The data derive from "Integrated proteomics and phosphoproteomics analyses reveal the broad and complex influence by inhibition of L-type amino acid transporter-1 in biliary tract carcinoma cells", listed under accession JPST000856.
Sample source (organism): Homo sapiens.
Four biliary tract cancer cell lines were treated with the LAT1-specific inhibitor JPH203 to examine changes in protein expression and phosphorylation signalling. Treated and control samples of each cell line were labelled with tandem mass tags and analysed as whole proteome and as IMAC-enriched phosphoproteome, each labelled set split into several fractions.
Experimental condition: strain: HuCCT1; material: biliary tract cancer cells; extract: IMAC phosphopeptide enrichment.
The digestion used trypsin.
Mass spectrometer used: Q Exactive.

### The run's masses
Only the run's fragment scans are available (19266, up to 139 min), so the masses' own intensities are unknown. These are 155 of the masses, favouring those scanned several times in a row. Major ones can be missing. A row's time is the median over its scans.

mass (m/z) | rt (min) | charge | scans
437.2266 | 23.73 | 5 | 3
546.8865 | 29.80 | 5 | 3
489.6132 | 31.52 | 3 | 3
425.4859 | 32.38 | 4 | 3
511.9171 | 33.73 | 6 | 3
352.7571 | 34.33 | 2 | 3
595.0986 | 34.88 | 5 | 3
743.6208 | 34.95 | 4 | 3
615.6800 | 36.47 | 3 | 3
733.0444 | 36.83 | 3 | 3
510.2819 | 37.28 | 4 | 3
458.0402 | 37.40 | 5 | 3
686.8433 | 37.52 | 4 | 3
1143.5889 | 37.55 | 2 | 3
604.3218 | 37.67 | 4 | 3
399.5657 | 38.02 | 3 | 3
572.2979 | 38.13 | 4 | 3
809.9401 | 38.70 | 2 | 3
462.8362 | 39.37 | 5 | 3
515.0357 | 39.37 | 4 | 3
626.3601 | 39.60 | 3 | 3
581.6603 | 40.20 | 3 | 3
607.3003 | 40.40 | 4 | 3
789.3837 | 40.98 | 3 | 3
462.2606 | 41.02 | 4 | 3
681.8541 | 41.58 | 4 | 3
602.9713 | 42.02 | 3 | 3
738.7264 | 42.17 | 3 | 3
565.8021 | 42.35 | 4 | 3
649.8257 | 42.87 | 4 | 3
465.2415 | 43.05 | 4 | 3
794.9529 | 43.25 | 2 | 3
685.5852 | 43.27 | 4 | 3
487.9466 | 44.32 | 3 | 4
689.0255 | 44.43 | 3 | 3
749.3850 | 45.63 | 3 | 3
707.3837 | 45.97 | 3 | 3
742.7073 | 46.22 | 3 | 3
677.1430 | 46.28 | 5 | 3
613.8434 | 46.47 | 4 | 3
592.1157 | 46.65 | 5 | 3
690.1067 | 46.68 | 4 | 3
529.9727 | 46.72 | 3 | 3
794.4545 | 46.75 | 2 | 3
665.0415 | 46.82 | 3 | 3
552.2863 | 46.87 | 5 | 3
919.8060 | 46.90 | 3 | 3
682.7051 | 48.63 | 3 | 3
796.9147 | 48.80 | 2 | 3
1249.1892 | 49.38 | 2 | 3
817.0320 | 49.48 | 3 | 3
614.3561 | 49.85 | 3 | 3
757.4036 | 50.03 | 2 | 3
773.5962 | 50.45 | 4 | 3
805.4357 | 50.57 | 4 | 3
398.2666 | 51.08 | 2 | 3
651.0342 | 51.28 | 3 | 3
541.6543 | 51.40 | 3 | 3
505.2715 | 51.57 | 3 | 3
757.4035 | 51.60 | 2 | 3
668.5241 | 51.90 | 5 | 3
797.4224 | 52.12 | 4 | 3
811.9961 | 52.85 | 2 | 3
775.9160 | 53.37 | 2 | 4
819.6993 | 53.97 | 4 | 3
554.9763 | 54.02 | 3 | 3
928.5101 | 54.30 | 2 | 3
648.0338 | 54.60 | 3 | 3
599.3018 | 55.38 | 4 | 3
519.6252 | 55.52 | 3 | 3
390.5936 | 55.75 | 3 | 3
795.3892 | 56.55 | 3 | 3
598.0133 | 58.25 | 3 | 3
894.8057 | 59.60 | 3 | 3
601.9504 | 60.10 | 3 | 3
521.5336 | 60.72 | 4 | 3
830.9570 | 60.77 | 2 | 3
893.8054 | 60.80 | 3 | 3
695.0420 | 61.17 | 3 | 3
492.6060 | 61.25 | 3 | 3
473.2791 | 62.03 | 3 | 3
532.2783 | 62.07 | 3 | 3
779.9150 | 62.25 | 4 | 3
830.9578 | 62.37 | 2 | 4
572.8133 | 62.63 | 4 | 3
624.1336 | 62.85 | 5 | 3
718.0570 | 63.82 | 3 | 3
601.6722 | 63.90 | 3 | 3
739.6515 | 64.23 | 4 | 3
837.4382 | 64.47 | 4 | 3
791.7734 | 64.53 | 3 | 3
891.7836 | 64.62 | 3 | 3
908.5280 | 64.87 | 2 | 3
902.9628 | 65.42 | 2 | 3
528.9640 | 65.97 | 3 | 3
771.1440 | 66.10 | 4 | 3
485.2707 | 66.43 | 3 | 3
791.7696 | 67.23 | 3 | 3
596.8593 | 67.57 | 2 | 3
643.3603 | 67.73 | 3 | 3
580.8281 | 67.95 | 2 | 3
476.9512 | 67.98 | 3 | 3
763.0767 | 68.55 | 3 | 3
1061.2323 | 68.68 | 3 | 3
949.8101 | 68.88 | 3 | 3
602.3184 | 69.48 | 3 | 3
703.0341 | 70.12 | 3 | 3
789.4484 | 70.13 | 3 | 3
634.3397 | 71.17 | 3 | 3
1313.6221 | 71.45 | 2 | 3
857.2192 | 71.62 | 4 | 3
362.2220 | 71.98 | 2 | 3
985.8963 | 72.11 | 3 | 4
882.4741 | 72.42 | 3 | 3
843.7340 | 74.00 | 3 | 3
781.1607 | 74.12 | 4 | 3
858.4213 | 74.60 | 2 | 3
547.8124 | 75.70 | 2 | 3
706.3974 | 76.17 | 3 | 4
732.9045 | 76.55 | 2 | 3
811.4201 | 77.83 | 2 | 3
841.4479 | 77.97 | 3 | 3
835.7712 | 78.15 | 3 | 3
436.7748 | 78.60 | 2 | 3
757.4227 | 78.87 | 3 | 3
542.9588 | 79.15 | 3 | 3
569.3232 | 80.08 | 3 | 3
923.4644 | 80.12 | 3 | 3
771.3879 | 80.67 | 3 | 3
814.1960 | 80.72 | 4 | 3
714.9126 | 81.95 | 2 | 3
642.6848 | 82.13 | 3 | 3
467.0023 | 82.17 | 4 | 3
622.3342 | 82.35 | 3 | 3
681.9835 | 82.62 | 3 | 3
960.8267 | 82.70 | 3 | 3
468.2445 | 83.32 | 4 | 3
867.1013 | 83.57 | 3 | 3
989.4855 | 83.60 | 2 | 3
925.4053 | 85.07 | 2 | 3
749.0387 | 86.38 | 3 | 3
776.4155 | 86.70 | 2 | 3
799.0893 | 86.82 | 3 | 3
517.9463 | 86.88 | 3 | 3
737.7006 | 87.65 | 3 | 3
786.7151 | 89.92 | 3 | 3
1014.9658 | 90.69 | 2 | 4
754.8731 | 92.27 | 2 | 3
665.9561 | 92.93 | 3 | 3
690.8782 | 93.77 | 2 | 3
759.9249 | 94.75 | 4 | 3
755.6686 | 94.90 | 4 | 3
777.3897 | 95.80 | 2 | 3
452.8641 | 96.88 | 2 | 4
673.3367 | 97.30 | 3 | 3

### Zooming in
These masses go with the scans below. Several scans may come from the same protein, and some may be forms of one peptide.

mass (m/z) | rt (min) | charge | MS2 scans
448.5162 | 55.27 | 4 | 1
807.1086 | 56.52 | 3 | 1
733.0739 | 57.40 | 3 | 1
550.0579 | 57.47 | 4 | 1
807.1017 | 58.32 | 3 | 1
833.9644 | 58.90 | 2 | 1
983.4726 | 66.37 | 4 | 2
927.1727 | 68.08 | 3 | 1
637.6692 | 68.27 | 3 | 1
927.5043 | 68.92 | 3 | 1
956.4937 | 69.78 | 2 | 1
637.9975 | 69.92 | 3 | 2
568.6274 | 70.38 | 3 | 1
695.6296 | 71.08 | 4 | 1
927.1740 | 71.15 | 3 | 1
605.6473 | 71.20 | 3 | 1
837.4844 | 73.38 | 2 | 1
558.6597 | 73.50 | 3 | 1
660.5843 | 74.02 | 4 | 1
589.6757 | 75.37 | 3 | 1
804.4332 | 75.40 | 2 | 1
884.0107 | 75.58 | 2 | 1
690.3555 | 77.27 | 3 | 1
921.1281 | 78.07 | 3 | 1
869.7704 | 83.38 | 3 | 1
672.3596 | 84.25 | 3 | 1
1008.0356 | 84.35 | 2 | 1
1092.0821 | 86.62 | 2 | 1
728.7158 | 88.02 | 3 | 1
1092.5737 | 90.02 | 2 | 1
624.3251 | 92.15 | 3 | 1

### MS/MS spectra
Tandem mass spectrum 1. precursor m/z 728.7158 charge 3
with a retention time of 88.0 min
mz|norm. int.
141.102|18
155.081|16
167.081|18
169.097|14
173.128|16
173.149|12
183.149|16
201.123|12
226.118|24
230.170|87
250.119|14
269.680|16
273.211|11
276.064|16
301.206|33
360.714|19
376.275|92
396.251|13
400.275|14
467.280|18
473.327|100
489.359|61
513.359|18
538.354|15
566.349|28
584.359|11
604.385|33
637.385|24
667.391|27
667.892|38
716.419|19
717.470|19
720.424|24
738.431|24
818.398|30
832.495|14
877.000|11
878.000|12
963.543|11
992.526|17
Leading candidate: [+229.1629]-APSVATVGS[+79.9663]IC[+57.0215]DLN[+0.9840]LK[+229.1629]
Match confidence: 65%
Peak identities:
376.275,y(1)
489.359,y(2)
604.385,y(3)
717.470,y(4)
832.495,y(5)
992.526,y(6)
301.206,b(1)
584.359,b(4)
467.280,b(3)-H2O
566.349,b(4)-H2O
637.385,b(5)-H2O
738.431,b(6)-H2O
273.211,a(1)
230.170,whole tag

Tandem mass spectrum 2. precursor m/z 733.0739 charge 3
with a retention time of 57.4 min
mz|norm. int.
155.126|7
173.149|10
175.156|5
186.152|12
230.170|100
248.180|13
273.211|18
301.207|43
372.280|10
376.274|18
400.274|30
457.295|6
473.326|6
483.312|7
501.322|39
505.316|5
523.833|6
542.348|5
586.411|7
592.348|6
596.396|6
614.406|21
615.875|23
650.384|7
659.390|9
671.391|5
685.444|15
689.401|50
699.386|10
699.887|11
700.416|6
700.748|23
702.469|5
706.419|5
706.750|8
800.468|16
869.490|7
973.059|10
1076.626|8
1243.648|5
Leading candidate: [+229.1629]-AVTIANS[+79.9663]PSK[+229.1629]PSEK[+229.1629] selected as M+1
Match confidence: 90%
Peak identities:
376.274,y(1)
505.316,y(2)
592.348,y(3)
689.401,y(4)
523.833,y(5)²⁺
615.875,y(7)²⁺
301.207,b(1)
400.274,b(2)
501.322,b(3)
614.406,b(4)
685.444,b(5)
671.391,y(4)-H2O
650.384,y(8)-H3PO4²⁺
483.312,b(3)-H2O
596.396,b(4)-H2O
273.211,a(1)
372.280,a(2)
473.326,a(3)
586.411,a(4)
542.348,internal-PSK[+229.1629]
230.170,whole tag

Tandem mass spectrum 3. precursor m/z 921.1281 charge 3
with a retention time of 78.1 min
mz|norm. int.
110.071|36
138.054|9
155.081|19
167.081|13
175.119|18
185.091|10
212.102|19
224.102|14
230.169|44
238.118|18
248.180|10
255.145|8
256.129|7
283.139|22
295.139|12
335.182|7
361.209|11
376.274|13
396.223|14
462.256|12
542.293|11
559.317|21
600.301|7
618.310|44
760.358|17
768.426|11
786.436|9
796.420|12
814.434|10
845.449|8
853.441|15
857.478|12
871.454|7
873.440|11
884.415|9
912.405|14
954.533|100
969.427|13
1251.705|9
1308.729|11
Leading candidate: [+229.1629]-MTSS[+79.9663]PVGPGTASAGPSLPGGALPTSVR
Match confidence: 65%
Competing matches: [+229.1629]-MTS[+79.9663]SPVGPGTASAGPSLPGGALPTSVR (15%); [+229.1629]-MT[+79.9663]SSPVGPGTASAGPSLPGGALPTSVR (10%)
Localization is not certain.
Peak identities for the first candidate:
175.119,y(1)
559.317,y(5)
857.478,y(9)
954.533,y(10)
1251.705,y(13)
1308.729,y(14)
361.209,b(1)
462.256,b(2)
912.405,b(6)
969.427,b(7)
542.293,y(5)-NH3
618.310,b(4)-H3PO4
814.434,b(6)-H3PO4
871.454,b(7)-H3PO4
884.415,a(6)
155.081,internal-GP
167.081,internal-PS-H2O
185.091,internal-PS
212.102,internal-GPG
238.118,internal-PGT-H2O
256.129,internal-PGT
283.139,internal-PGGA
396.223,internal-PGGAL
230.169,whole tag

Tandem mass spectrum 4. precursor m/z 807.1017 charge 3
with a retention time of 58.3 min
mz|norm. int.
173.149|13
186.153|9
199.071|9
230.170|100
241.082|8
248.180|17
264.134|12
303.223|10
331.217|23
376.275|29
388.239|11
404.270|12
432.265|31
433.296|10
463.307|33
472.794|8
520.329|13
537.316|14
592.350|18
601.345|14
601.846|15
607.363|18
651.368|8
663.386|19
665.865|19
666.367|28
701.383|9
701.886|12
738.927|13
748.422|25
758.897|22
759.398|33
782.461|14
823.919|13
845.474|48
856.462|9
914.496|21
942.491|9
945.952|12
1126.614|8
Leading candidate: [+229.1629]-TTPPT[+79.9663]QK[+229.1629]PPSPPMSGK[+229.1629] selected as M+1
Match confidence: 40%
Competing matches: [+229.1629]-TTPPT[+79.9663]Q[+0.9840]K[+229.1629]PPSPPMSGK[+229.1629] (30%); [+229.1629]-TTPPTQK[+229.1629]PPS[+79.9663]PPMSGK[+229.1629] selected as M+1 (25%)
Peak identities for the first candidate:
376.275,y(1)
433.296,y(2)
520.329,y(3)
651.368,y(4)
748.422,y(5)
845.474,y(6)
1126.614,y(9)
331.217,b(1)
432.265,b(2)
914.496,y(7)-H2O
303.223,a(1)
404.270,a(2)
230.170,whole tag

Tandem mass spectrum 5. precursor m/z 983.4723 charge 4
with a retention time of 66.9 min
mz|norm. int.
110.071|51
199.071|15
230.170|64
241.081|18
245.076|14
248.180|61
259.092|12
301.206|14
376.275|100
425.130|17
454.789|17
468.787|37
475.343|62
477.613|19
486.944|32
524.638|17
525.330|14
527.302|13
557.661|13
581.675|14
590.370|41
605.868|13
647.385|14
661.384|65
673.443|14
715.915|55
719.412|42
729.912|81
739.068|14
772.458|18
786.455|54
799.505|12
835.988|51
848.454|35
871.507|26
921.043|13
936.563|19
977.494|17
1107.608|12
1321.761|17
Leading candidate: unassigned

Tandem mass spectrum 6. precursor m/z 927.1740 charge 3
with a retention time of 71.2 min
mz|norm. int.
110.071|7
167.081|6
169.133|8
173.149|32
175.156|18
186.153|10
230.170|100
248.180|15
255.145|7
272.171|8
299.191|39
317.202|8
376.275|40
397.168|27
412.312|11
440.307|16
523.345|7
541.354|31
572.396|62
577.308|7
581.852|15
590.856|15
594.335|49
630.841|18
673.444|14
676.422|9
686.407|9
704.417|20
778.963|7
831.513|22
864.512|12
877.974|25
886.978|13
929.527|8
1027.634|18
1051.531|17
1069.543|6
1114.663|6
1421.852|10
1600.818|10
Leading candidate: [+229.1629]-S[+79.9663]PSGPVK[+229.1629]S[+79.9663]PPLSPVGTTPVK[+229.1629]
Match confidence: 65%
Competing matches: [+229.1629]-S[+79.9663]PS[+79.9663]GPVK[+229.1629]SPPLSPVGTTPVK[+229.1629] (20%)
Localization is not certain.
Peak identities for the first candidate:
376.275,y(1)
572.396,y(3)
673.444,y(4)
831.513,y(6)
1027.634,y(8)
1114.663,y(9)
1421.852,y(12)
397.168,b(1)
630.841,b(8)-H3PO4²⁺
230.170,whole tag

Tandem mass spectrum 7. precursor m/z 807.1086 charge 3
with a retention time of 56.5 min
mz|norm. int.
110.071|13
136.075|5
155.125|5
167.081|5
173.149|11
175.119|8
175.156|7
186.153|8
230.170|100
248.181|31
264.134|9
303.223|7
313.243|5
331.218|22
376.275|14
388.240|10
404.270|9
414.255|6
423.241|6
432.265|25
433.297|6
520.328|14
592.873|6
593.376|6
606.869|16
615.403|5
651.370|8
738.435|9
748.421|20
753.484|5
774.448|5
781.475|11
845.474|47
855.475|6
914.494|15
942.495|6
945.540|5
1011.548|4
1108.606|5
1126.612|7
Leading candidate: [+229.1629]-TTPPTQK[+229.1629]PPS[+79.9663]PPMSGK[+229.1629] selected as M+1
Match confidence: 99%
Peak identities:
376.275,y(1)
433.297,y(2)
520.328,y(3)
651.370,y(4)
748.421,y(5)
845.474,y(6)
423.241,y(6)²⁺
331.218,b(1)
432.265,b(2)
855.475,b(6)
606.869,b(7)²⁺
914.494,y(7)-H3PO4
1011.548,y(8)-H3PO4
1108.606,y(9)-H3PO4
414.255,b(2)-H2O
738.435,b(10)-H3PO4²⁺
303.223,a(1)
404.270,a(2)
781.475,internal-PPTQK[+229.1629]
230.170,whole tag

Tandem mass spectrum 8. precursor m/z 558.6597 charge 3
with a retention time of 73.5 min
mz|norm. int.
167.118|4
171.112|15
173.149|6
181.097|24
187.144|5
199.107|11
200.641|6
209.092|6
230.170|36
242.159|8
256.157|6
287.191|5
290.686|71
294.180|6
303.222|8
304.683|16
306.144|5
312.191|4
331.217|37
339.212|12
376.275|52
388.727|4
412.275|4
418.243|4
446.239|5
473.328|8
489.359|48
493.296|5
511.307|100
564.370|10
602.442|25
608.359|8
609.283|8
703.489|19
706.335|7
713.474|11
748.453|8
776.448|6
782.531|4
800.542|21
Leading candidate: [+229.1629]-TPT[+79.9663]PPAPTLLK[+229.1629]
Match confidence: 98%
Peak identities:
376.275,y(1)
489.359,y(2)
602.442,y(3)
703.489,y(4)
800.542,y(5)
331.217,b(1)
609.283,b(3)
706.335,b(4)
782.531,y(5)-H2O
511.307,b(3)-H3PO4
608.359,b(4)-H3PO4
776.448,b(6)-H3PO4
303.222,a(1)
171.112,internal-PT-CO
181.097,internal-PT-H2O
199.107,internal-PT
294.180,internal-PTL-H2O
312.191,internal-PTL
230.170,whole tag

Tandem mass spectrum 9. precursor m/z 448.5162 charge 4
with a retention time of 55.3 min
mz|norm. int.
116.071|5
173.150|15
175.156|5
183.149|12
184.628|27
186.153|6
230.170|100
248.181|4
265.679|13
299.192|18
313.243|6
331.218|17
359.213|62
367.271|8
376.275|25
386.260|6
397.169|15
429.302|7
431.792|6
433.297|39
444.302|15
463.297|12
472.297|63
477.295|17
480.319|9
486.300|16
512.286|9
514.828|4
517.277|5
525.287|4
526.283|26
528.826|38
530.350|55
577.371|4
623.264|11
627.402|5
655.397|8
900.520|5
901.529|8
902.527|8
Leading candidate: [+229.1629]-S[+79.9663]PEAK[+229.1629]PLPGK[+229.1629]
Match confidence: 99%
Peak identities:
376.275,y(1)
433.297,y(2)
530.350,y(3)
265.679,y(3)²⁺
397.169,b(1)
623.264,b(3)
526.283,b(5)²⁺
525.287,b(3)-H3PO4
477.295,b(5)-H3PO4²⁺
517.277,b(5)-H2O²⁺
655.397,internal-PEAK[+229.1629]
230.170,whole tag

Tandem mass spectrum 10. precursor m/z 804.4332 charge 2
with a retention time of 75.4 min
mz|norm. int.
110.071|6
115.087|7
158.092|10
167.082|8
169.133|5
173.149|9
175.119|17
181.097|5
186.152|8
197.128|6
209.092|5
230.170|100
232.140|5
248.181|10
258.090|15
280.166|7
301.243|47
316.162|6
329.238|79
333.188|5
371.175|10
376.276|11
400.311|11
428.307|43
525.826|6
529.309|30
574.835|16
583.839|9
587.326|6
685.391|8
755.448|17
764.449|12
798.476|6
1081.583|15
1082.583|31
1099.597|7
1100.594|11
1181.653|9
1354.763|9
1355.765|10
Leading candidate: [+229.1629]-VVPC[+57.0215]LVT[+79.9663]PVTGR selected as M+1
Match confidence: 99%
Peak identities:
175.119,y(1)
232.140,y(2)
333.188,y(3)
529.309,y(5)
329.238,b(1)
428.307,b(2)
685.391,b(4)
798.476,b(5)
158.092,y(1)-NH3
316.162,y(3)-NH3
1081.583,y(10)-H3PO4
301.243,a(1)
400.311,a(2)
169.133,internal-VP-CO
197.128,internal-VP
258.090,internal-PC[+57.0215]
371.175,internal-PC[+57.0215]L
230.170,whole tag
1082.583,y(10)-H3PO4 13C

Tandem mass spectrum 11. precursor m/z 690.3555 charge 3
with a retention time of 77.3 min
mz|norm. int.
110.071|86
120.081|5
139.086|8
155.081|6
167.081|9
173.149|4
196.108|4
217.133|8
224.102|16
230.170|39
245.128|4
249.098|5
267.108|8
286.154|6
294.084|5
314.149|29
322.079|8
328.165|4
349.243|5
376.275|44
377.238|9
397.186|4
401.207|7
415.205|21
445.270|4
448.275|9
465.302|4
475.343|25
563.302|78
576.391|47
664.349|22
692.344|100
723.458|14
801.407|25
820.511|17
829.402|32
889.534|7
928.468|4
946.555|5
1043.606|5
Leading candidate: [+229.1629]-FADEHVPGS[+79.9663]PFTVK[+229.1629]
Match confidence: 99%
Peak identities:
376.275,y(1)
475.343,y(2)
576.391,y(3)
723.458,y(4)
820.511,y(5)
377.238,b(1)
448.275,b(2)
563.302,b(3)
692.344,b(4)
829.402,b(5)
415.205,b(5)²⁺
928.468,b(6)
889.534,y(6)-H3PO4
445.270,y(6)-H3PO4²⁺
946.555,y(7)-H3PO4
1043.606,y(8)-H3PO4
349.243,a(1)
664.349,a(4)
801.407,a(5)
155.081,internal-PG
217.133,internal-PF-CO
245.128,internal-PF
249.098,internal-EH-H2O
267.108,internal-EH
322.079,internal-PGS[+79.9663]
110.071,Imm-H
120.081,Imm-F
230.170,whole tag

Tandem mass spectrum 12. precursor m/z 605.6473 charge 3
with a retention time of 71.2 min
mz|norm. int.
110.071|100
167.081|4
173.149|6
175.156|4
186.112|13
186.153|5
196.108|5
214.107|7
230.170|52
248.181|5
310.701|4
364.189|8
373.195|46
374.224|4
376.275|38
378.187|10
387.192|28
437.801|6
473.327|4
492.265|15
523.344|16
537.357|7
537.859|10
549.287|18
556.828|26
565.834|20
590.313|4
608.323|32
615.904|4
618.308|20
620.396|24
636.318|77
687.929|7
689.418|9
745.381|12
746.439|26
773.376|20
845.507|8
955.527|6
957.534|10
Leading candidate: not identified

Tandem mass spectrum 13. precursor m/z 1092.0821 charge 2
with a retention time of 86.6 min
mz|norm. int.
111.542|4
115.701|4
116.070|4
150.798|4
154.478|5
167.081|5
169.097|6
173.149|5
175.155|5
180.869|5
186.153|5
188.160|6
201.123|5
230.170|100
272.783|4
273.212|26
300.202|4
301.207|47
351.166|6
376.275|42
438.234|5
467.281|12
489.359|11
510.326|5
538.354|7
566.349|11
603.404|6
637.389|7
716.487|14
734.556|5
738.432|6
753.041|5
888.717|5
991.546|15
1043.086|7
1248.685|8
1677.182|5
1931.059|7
Leading candidate: [+229.1629]-APS[+79.9663]VATVGSIC[+57.0215]DLNLK[+229.1629]
Match confidence: 98%
Peak identities:
376.275,y(1)
489.359,y(2)
603.404,y(3)
716.487,y(4)
991.546,y(6)
1248.685,y(9)
301.207,b(1)
467.281,b(3)-H3PO4
566.349,b(4)-H3PO4
637.389,b(5)-H3PO4
738.432,b(6)-H3PO4
273.212,a(1)
1043.086,precursor-H3PO4²⁺
201.123,internal-TV
230.170,whole tag

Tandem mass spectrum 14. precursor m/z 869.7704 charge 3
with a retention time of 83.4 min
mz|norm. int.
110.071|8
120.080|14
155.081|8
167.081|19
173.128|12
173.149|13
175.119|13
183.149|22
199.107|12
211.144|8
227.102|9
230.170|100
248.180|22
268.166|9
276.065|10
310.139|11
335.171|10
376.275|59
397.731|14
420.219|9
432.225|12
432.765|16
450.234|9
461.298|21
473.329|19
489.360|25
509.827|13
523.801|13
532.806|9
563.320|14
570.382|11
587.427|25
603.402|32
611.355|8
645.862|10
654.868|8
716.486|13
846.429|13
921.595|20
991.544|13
Leading candidate: [+229.1629]-TSRAPSVAT[+79.9663]VGS[+79.9663]IC[+57.0215]DLNLK[+229.1629]
Match confidence: 10%
Competing matches: [+229.1629]-TSRAPS[+79.9663]VAT[+79.9663]VGSIC[+57.0215]DLNLK[+229.1629] (10%); [+229.1629]-TSRAPS[+79.9663]VATVGS[+79.9663]IC[+57.0215]DLNLK[+229.1629] (10%); [+229.1629]-TS[+79.9663]RAPSVAT[+79.9663]VGSIC[+57.0215]DLNLK[+229.1629] (10%)
Localization is not certain.
Peak identities for the first candidate:
376.275,y(1)
489.360,y(2)
603.402,y(3)
716.486,y(4)
991.544,y(6)
230.170,whole tag

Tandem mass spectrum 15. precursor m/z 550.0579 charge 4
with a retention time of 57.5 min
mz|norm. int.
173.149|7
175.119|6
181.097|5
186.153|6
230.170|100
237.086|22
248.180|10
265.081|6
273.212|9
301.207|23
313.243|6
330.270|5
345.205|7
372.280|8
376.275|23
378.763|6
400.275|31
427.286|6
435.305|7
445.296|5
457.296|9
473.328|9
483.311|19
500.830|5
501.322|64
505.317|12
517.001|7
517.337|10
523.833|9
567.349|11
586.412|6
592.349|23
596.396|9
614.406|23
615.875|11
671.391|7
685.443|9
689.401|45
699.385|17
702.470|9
Leading candidate: [+229.1629]-AVTIANS[+79.9663]PSK[+229.1629]PSEK[+229.1629] selected as M+1
Match confidence: 85%
Peak identities:
376.275,y(1)
505.317,y(2)
592.349,y(3)
689.401,y(4)
345.205,y(4)²⁺
523.833,y(5)²⁺
567.349,y(6)²⁺
615.875,y(7)²⁺
301.207,b(1)
400.275,b(2)
501.322,b(3)
614.406,b(4)
685.443,b(5)
671.391,y(4)-H2O
483.311,b(3)-H2O
596.396,b(4)-H2O
273.212,a(1)
372.280,a(2)
473.328,a(3)
586.412,a(4)
427.286,internal-SK[+229.1629]-H2O
445.296,internal-SK[+229.1629]
230.170,whole tag

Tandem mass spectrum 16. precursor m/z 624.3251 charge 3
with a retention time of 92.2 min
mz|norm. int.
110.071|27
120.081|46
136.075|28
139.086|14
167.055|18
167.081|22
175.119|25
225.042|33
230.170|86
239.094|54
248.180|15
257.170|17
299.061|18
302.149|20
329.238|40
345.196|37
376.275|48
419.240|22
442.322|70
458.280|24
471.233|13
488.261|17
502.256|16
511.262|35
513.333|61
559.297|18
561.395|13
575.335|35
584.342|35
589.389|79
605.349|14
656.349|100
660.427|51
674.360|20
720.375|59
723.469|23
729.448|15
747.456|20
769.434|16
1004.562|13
Leading candidate: [+229.1629]-VLFASQEIPAS[+79.9663]PFR
Match confidence: 99%
Peak identities:
175.119,y(1)
419.240,y(3)
329.238,b(1)
442.322,b(2)
589.389,b(3)
660.427,b(4)
747.456,b(5)
1004.562,b(7)
488.261,y(4)-H3PO4
559.297,y(5)-H3PO4
656.349,y(6)-H3PO4
769.434,y(7)-H3PO4
729.448,b(5)-H2O
561.395,a(3)
120.081,Imm-F
230.170,whole tag

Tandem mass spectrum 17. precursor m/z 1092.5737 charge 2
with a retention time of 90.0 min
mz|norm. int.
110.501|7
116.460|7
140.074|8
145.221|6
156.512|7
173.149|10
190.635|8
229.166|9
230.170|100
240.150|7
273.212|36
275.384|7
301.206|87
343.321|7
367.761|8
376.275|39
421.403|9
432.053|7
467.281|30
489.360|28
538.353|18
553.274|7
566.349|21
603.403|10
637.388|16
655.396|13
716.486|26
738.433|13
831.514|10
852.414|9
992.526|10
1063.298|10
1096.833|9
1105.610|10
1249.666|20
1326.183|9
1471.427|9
Leading candidate: [+229.1629]-APS[+79.9663]VATVGSIC[+57.0215]DLNLK[+229.1629] selected as M+1
Match confidence: 85%
Competing matches: [+229.1629]-APSVAT[+79.9663]VGSIC[+57.0215]DLNLK[+229.1629] selected as M+1 (10%)
Localization is not certain.
Peak identities for the first candidate:
376.275,y(1)
489.360,y(2)
603.403,y(3)
716.486,y(4)
831.514,y(5)
301.206,b(1)
467.281,b(3)-H3PO4
566.349,b(4)-H3PO4
637.388,b(5)-H3PO4
738.433,b(6)-H3PO4
273.212,a(1)
230.170,whole tag

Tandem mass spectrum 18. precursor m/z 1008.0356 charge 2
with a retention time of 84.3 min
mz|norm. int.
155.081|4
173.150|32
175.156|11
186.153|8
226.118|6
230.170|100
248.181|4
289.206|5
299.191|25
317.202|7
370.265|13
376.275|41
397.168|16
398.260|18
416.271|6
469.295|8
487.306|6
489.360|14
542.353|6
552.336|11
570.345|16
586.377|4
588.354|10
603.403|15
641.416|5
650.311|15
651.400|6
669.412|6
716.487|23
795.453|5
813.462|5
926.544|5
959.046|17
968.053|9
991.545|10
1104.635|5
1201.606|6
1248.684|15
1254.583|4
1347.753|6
Against scan 13, the neutral mass is about 168.09 Da lighter. The peaks in common include that scan's y(1), y(2), y(3), y(4), y(6) and y(9).
Leading candidate: [+229.1629]-S[+79.9663]VATVGSIC[+57.0215]DLNLK[+229.1629]
Match confidence: 90%
Competing matches: [+229.1629]-SVAT[+79.9663]VGSIC[+57.0215]DLNLK[+229.1629] (10%)
Localization is not certain.
Peak identities for the first candidate:
376.275,y(1)
489.360,y(2)
603.403,y(3)
716.487,y(4)
991.545,y(6)
1104.635,y(7)
1248.684,y(9)
1347.753,y(10)
397.168,b(1)
586.377,y(3)-NH3
398.260,b(2)-H3PO4
469.295,b(3)-H3PO4
570.345,b(4)-H3PO4
650.311,b(4)-H2O
669.412,b(5)-H3PO4
813.462,b(7)-H3PO4
926.544,b(8)-H3PO4
1201.606,b(10)-H3PO4
959.046,precursor-H3PO4²⁺
230.170,whole tag

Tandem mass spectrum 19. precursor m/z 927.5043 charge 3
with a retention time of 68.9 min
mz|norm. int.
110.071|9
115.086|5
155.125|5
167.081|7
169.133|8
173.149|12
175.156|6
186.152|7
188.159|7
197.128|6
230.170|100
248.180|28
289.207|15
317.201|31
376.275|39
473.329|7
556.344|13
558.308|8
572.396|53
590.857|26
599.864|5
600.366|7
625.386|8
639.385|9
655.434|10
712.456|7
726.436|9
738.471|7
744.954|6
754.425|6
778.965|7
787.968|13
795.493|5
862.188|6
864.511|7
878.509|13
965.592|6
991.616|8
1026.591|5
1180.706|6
Leading candidate: [+229.1629]-SPSGPVK[+229.1629]S[+79.9663]PPLSPVGTT[+79.9663]PVK[+229.1629] selected as M+1
Match confidence: 85%
Peak identities:
376.275,y(1)
572.396,y(3)
317.201,b(1)
558.308,b(4)
754.425,b(6)
556.344,b(7)²⁺
655.434,y(4)-H3PO4
1180.706,b(8)-H3PO4
590.857,b(8)-H3PO4²⁺
639.385,b(9)-H3PO4²⁺
787.968,b(12)-H3PO4²⁺
289.207,a(1)
726.436,a(6)
169.133,internal-PV-CO
197.128,internal-PV
795.493,internal-PSGPVK[+229.1629]
230.170,whole tag

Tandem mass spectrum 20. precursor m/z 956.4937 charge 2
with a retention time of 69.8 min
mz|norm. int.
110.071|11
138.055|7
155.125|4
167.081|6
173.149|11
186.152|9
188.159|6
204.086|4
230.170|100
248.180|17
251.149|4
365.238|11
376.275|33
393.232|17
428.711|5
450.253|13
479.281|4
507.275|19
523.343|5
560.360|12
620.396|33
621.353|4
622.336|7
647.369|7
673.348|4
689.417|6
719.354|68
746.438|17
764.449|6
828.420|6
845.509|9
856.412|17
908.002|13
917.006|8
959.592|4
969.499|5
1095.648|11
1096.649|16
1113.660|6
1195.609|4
Leading candidate: [+229.1629]-YGGPNHIVGS[+79.9663]PFK[+229.1629] selected as M+1
Match confidence: 75%
Peak identities:
376.275,y(1)
523.343,y(2)
620.396,y(3)
393.232,b(1)
450.253,b(2)
507.275,b(3)
689.417,y(4)-H3PO4
746.438,y(5)-H3PO4
845.509,y(6)-H3PO4
1095.648,y(8)-H3PO4
365.238,a(1)
479.281,a(3)
110.071,Imm-H
230.170,whole tag
1096.649,y(8)-H3PO4 13C

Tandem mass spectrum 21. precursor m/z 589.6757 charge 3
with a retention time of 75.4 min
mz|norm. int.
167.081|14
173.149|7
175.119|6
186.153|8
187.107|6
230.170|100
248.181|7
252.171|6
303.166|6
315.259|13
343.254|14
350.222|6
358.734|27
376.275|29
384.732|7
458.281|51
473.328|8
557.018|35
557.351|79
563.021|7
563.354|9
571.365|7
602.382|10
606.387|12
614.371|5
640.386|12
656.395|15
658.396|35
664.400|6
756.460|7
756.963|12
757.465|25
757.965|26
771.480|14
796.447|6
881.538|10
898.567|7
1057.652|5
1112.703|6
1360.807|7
Leading candidate: [+229.1629]-LDVTILS[+79.9663]PSRK[+229.1629]
Match confidence: 99%
Peak identities:
376.275,y(1)
358.734,y(4)²⁺
343.254,b(1)
458.281,b(2)
557.351,b(3)
658.396,b(4)
771.480,b(5)
602.382,y(3)-NH3
350.222,y(4)-NH3²⁺
898.567,y(6)-H3PO4
1112.703,y(8)-H3PO4
606.387,y(9)-H3PO4²⁺
640.386,b(4)-H2O
315.259,a(1)
557.018,precursor-H3PO4³⁺
230.170,whole tag

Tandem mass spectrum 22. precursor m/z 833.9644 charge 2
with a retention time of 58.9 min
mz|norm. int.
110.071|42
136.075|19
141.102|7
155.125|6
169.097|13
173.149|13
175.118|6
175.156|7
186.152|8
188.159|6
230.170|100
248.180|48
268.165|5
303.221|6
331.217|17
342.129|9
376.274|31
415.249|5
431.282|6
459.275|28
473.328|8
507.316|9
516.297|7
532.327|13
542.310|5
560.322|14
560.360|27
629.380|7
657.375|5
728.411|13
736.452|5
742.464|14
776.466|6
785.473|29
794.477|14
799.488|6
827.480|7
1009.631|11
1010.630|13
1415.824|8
Leading candidate: [+229.1629]-TQTPAVLS[+79.9663]PSK[+229.1629]
Match confidence: 98%
Peak identities:
376.274,y(1)
560.360,y(3)
331.217,b(1)
459.275,b(2)
560.322,b(3)
657.375,b(4)
728.411,b(5)
827.480,b(6)
629.380,y(4)-H3PO4
742.464,y(5)-H3PO4
542.310,b(3)-H2O
303.221,a(1)
431.282,a(2)
532.327,a(3)
799.488,a(6)
268.165,internal-PAV
230.170,whole tag

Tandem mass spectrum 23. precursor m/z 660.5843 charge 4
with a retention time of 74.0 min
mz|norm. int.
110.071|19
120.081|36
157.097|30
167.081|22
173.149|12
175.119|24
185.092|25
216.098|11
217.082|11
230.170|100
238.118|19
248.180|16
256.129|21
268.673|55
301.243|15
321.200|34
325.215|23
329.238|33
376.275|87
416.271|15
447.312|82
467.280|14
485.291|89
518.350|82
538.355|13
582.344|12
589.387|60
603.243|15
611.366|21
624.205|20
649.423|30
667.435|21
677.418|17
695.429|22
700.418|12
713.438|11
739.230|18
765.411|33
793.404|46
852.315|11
Leading candidate: [+229.1629]-VSS[+79.9663]PLPSPSAMTDAANSQAAAK[+229.1629]
Match confidence: 85%
Peak identities:
376.275,y(1)
447.312,y(2)
518.350,y(3)
589.387,y(4)
329.238,b(1)
416.271,b(2)
793.404,b(5)
700.418,y(5)-NH3
485.291,b(3)-H3PO4
582.344,b(4)-H3PO4
695.429,b(5)-H3PO4
301.243,a(1)
765.411,a(5)
157.097,internal-PS-CO
167.081,internal-PS-H2O
185.092,internal-PS
216.098,internal-SQ
217.082,internal-TD
238.118,internal-PSA-H2O
256.129,internal-PSA
603.243,internal-PSAMTD
230.170,whole tag

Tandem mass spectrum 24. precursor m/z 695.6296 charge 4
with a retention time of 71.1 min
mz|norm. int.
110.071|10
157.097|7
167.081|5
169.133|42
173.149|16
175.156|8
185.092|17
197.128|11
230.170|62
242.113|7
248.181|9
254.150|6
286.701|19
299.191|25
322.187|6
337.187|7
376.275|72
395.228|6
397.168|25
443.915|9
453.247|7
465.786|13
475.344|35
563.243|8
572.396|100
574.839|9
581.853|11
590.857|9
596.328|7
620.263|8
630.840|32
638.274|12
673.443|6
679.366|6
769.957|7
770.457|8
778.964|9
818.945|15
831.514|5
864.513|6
Leading candidate: [+229.1629]-S[+79.9663]PSGPVK[+229.1629]S[+79.9663]PPLSPVGTTPVK[+229.1629]
Match confidence: 80%
Competing matches: [+229.1629]-S[+79.9663]PSGPVK[+229.1629]SPPLS[+79.9663]PVGTTPVK[+229.1629] (10%); [+229.1629]-S[+79.9663]PS[+79.9663]GPVK[+229.1629]SPPLSPVGTTPVK[+229.1629] (10%)
Localization is not certain.
Peak identities for the first candidate:
376.275,y(1)
475.344,y(2)
572.396,y(3)
286.701,y(3)²⁺
673.443,y(4)
831.514,y(6)
397.168,b(1)
638.274,b(4)
596.328,b(7)²⁺
563.243,b(3)-H2O
620.263,b(4)-H2O
630.840,b(8)-H3PO4²⁺
679.366,b(9)-H3PO4²⁺
157.097,internal-VG
167.081,internal-PS-H2O
169.133,internal-PV-CO
185.092,internal-PS
197.128,internal-PV
242.113,internal-PSG
254.150,internal-GPV
395.228,internal-PPLS
230.170,whole tag

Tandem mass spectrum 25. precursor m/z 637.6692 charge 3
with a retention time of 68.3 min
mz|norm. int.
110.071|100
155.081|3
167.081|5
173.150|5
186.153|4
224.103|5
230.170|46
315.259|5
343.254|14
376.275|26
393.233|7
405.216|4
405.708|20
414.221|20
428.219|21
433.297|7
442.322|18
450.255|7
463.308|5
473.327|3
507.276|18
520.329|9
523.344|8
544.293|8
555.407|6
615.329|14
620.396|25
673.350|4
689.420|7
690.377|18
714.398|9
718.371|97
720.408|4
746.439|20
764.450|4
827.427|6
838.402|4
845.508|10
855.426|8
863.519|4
Leading candidate: [+229.1629]-YGGPNHIVGS[+79.9663]PFK[+229.1629]
Match confidence: 99%
Peak identities:
376.275,y(1)
523.344,y(2)
620.396,y(3)
393.233,b(1)
450.255,b(2)
507.276,b(3)
718.371,b(5)
855.426,b(6)
428.219,b(6)²⁺
689.420,y(4)-H3PO4
746.439,y(5)-H3PO4
845.508,y(6)-H3PO4
838.402,b(6)-NH3
690.377,a(5)
155.081,internal-GP
110.071,Imm-H
230.170,whole tag

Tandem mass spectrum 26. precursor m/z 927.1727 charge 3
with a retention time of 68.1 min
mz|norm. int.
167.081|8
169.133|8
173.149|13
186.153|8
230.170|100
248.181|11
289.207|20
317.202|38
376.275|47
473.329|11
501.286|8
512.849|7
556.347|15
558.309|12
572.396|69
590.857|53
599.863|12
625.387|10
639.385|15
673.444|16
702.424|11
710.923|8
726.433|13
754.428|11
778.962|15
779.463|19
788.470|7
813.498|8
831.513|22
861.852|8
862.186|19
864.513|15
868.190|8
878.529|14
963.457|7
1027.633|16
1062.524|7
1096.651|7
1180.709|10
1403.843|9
Leading candidate: [+229.1629]-SPSGPVK[+229.1629]S[+79.9663]PPLS[+79.9663]PVGTTPVK[+229.1629]
Match confidence: 99%
Peak identities:
376.275,y(1)
572.396,y(3)
673.444,y(4)
831.513,y(6)
1027.633,y(8)
317.202,b(1)
501.286,b(3)
558.309,b(4)
754.428,b(6)
556.347,b(7)²⁺
813.498,y(6)-H2O
1096.651,y(9)-H3PO4
1403.843,y(12)-H3PO4
702.424,y(12)-H3PO4²⁺
1180.709,b(8)-H3PO4
590.857,b(8)-H3PO4²⁺
639.385,b(9)-H3PO4²⁺
289.207,a(1)
726.433,a(6)
230.170,whole tag

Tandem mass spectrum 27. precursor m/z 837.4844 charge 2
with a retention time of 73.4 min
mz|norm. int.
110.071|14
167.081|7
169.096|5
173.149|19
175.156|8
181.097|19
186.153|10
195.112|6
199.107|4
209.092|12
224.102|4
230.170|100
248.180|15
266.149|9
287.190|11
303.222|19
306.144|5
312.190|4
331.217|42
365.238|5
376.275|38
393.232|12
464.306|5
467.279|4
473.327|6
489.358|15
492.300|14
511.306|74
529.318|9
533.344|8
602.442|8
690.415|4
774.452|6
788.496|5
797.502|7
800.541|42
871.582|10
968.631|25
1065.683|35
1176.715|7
Same neutral mass as scan 8, in a different charge state and at about the same time. Shared peaks include scan 8's b(1), y(1), y(2), y(3) and y(5).
Leading candidate: [+229.1629]-TPT[+79.9663]PPAPTLLK[+229.1629]
Match confidence: 99%
Peak identities:
376.275,y(1)
489.358,y(2)
602.442,y(3)
800.541,y(5)
871.582,y(6)
968.631,y(7)
1065.683,y(8)
533.344,y(8)²⁺
331.217,b(1)
511.306,b(3)-H3PO4
303.222,a(1)
788.496,precursor-H3PO4²⁺
169.096,internal-PA
181.097,internal-PT-H2O
195.112,internal-PP
199.107,internal-PT
266.149,internal-PPA
312.190,internal-PTL
230.170,whole tag

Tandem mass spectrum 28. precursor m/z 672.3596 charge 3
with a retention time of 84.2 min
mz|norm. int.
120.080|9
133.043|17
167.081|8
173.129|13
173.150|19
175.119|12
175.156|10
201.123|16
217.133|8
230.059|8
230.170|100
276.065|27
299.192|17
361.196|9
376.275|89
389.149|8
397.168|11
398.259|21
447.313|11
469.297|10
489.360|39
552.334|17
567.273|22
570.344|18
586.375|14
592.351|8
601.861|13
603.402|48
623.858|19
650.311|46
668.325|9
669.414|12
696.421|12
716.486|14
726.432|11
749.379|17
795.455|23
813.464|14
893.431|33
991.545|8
The same neutral mass as scan 18, in a different charge state and at about the same time. Shared peaks include that scan's b(1), y(1), y(2), y(3), y(4) and y(6).
Leading candidate: [+229.1629]-S[+79.9663]VATVGSIC[+57.0215]DLNLK[+229.1629]
Match confidence: 99%
Peak identities:
376.275,y(1)
489.360,y(2)
603.402,y(3)
716.486,y(4)
991.545,y(6)
397.168,b(1)
567.273,b(3)
668.325,b(4)
586.375,y(3)-NH3
398.259,b(2)-H3PO4
469.297,b(3)-H3PO4
570.344,b(4)-H3PO4
650.311,b(4)-H2O
669.414,b(5)-H3PO4
749.379,b(5)-H2O
726.432,b(6)-H3PO4
813.464,b(7)-H3PO4
893.431,b(7)-H2O
173.129,internal-TV-CO
201.123,internal-TV
276.065,internal-C[+57.0215]D
389.149,internal-IC[+57.0215]D
133.043,Imm-C(cam)
230.170,whole tag

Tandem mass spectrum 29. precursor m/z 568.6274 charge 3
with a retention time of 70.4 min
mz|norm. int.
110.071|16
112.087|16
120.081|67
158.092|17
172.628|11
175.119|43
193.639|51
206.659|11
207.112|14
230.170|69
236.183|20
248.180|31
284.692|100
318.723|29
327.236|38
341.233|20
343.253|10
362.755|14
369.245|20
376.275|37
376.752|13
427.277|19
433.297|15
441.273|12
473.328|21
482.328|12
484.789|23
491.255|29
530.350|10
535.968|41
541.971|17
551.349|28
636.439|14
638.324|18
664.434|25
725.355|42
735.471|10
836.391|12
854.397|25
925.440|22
Leading candidate: [+229.1629]-RLS[+79.9663]LAESFTNTR
Match confidence: 99%
Peak identities:
175.119,y(1)
491.255,y(4)
638.324,y(5)
725.355,y(6)
854.397,y(7)
925.440,y(8)
193.639,b(1)²⁺
158.092,y(1)-NH3
836.391,y(7)-H2O
482.328,b(2)-NH3
284.692,b(3)-H3PO4²⁺
341.233,b(4)-H3PO4²⁺
376.752,b(5)-H3PO4²⁺
441.273,b(6)-H3PO4²⁺
484.789,b(7)-H3PO4²⁺
535.968,precursor-H3PO4³⁺
112.087,Imm-R-NH3
120.081,Imm-F
230.170,whole tag

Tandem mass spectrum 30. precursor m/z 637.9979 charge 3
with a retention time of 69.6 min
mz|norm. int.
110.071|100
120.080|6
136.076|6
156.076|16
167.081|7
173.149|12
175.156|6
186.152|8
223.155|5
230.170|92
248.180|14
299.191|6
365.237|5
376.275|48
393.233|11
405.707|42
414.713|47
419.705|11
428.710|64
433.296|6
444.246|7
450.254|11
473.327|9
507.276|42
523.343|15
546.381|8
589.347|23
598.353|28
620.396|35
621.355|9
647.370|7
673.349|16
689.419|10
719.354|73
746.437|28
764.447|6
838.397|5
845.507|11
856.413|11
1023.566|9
Leading candidate: [+229.1629]-YGGPNHIVGS[+79.9663]PFK[+229.1629] selected as M+1
Match confidence: 35%
Peak identities:
376.275,y(1)
523.343,y(2)
620.396,y(3)
393.233,b(1)
450.254,b(2)
507.276,b(3)
689.419,y(4)-H3PO4
746.437,y(5)-H3PO4
845.507,y(6)-H3PO4
838.397,b(6)-NH3
419.705,b(6)-NH3²⁺
365.237,a(1)
110.071,Imm-H
120.080,Imm-F
136.076,Imm-Y
230.170,whole tag

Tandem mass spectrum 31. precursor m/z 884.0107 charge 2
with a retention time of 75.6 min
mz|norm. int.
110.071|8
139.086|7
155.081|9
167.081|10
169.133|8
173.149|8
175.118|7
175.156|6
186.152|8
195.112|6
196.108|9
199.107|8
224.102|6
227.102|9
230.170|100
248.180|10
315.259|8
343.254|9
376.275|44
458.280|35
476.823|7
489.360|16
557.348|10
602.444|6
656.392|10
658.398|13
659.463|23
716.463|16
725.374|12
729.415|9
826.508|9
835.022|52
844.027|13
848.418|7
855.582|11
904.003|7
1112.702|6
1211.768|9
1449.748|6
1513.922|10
The same neutral mass as scan 21, in a different charge state and at about the same time. The peaks in common include that scan's b(1), b(2), b(3), b(4) and y(1).
Leading candidate: [+229.1629]-LDVTILS[+79.9663]PSRK[+229.1629]
Match confidence: 99%
Peak identities:
376.275,y(1)
716.463,y(4)
343.254,b(1)
458.280,b(2)
557.348,b(3)
658.398,b(4)
1112.702,y(8)-H3PO4
1211.768,y(9)-H3PO4
315.259,a(1)
835.022,precursor-H3PO4²⁺
230.170,whole tag

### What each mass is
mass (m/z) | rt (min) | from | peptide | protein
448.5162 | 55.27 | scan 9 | [+229.1629]-S[+79.9663]PEAK[+229.1629]PLPGK[+229.1629] | NOP2
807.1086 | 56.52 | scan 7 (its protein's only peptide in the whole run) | [+229.1629]-TTPPTQK[+229.1629]PPS[+79.9663]PPMSGK[+229.1629] selected as M+1 | ABI2 (rests on one peptide)
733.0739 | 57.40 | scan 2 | [+229.1629]-AVTIANS[+79.9663]PSK[+229.1629]PSEK[+229.1629] selected as M+1 | SRFBP1
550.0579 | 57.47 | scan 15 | [+229.1629]-AVTIANS[+79.9663]PSK[+229.1629]PSEK[+229.1629] selected as M+1 | SRFBP1
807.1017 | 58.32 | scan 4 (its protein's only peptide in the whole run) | [+229.1629]-TTPPT[+79.9663]QK[+229.1629]PPSPPMSGK[+229.1629] selected as M+1 (modification uncertain) | ABI2 (rests on one peptide)
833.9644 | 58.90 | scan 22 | [+229.1629]-TQTPAVLS[+79.9663]PSK[+229.1629] | NOP2
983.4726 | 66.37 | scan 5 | unknown | -
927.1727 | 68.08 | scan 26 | [+229.1629]-SPSGPVK[+229.1629]S[+79.9663]PPLS[+79.9663]PVGTTPVK[+229.1629] | C2orf49
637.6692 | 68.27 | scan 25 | [+229.1629]-YGGPNHIVGS[+79.9663]PFK[+229.1629] | FLNB
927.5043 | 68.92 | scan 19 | [+229.1629]-SPSGPVK[+229.1629]S[+79.9663]PPLSPVGTT[+79.9663]PVK[+229.1629] selected as M+1 | C2orf49
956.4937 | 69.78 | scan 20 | [+229.1629]-YGGPNHIVGS[+79.9663]PFK[+229.1629] selected as M+1 (uncertain) | FLNB, if the peptide is right
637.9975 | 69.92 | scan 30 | [+229.1629]-YGGPNHIVGS[+79.9663]PFK[+229.1629] selected as M+1 (only a guess) | FLNB, if the peptide is right
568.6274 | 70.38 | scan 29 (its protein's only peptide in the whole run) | [+229.1629]-RLS[+79.9663]LAESFTNTR | TRAK1 (rests on one peptide)
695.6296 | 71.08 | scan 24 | [+229.1629]-S[+79.9663]PSGPVK[+229.1629]S[+79.9663]PPLSPVGTTPVK[+229.1629] (site uncertain) | C2orf49
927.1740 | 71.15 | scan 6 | [+229.1629]-S[+79.9663]PSGPVK[+229.1629]S[+79.9663]PPLSPVGTTPVK[+229.1629] (site uncertain) | C2orf49
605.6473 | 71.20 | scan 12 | unknown | -
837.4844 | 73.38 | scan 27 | [+229.1629]-TPT[+79.9663]PPAPTLLK[+229.1629] | NCOA6
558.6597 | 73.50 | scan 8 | [+229.1629]-TPT[+79.9663]PPAPTLLK[+229.1629] | NCOA6
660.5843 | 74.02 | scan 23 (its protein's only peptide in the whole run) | [+229.1629]-VSS[+79.9663]PLPSPSAMTDAANSQAAAK[+229.1629] | GATAD2B (rests on one peptide)
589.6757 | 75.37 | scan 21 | [+229.1629]-LDVTILS[+79.9663]PSRK[+229.1629] | FLNB
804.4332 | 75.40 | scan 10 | [+229.1629]-VVPC[+57.0215]LVT[+79.9663]PVTGR selected as M+1 | FLNB
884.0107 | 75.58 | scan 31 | [+229.1629]-LDVTILS[+79.9663]PSRK[+229.1629] | FLNB
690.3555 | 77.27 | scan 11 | [+229.1629]-FADEHVPGS[+79.9663]PFTVK[+229.1629] | FLNB
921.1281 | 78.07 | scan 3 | [+229.1629]-MTSS[+79.9663]PVGPGTASAGPSLPGGALPTSVR (site uncertain) | NCOA6
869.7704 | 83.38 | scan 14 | [+229.1629]-TSRAPSVAT[+79.9663]VGS[+79.9663]IC[+57.0215]DLNLK[+229.1629] (only a guess) | FLNB, if the peptide is right
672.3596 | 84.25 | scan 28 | [+229.1629]-S[+79.9663]VATVGSIC[+57.0215]DLNLK[+229.1629] | FLNB
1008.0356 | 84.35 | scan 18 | [+229.1629]-S[+79.9663]VATVGSIC[+57.0215]DLNLK[+229.1629] (site uncertain) | FLNB
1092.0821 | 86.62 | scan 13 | [+229.1629]-APS[+79.9663]VATVGSIC[+57.0215]DLNLK[+229.1629] | FLNB
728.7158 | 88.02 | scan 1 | [+229.1629]-APSVATVGS[+79.9663]IC[+57.0215]DLN[+0.9840]LK[+229.1629] (uncertain) | FLNB, if the peptide is right
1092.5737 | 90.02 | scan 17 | [+229.1629]-APS[+79.9663]VATVGSIC[+57.0215]DLNLK[+229.1629] selected as M+1 (site uncertain) | FLNB
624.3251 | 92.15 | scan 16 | [+229.1629]-VLFASQEIPAS[+79.9663]PFR | FLNB

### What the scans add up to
- Scans 3, 8 and 27: 2 peptides of Nuclear receptor coactivator 6 (NCOA6, Q14686). These scans cover residues 1878-1915 of its 2063 residues.
- Scans 9 and 22: 2 peptides of 28S rRNA (cytosine(4447)-C(5))-methyltransferase (NOP2, P46087). These scans cover residues 67-76 and 725-735 of its 812 residues.
- Scans 10, 11, 13, 16, 17, 18, 21, 25, 28 and 31: 7 peptides of Filamin-B (FLNB, O75369). These scans cover residues 823-836, 977-999, 2075-2088, 2105-2120 and 2456-2468 of its 2602 residues. Scans 1, 14, 20 and 30 may belong here too.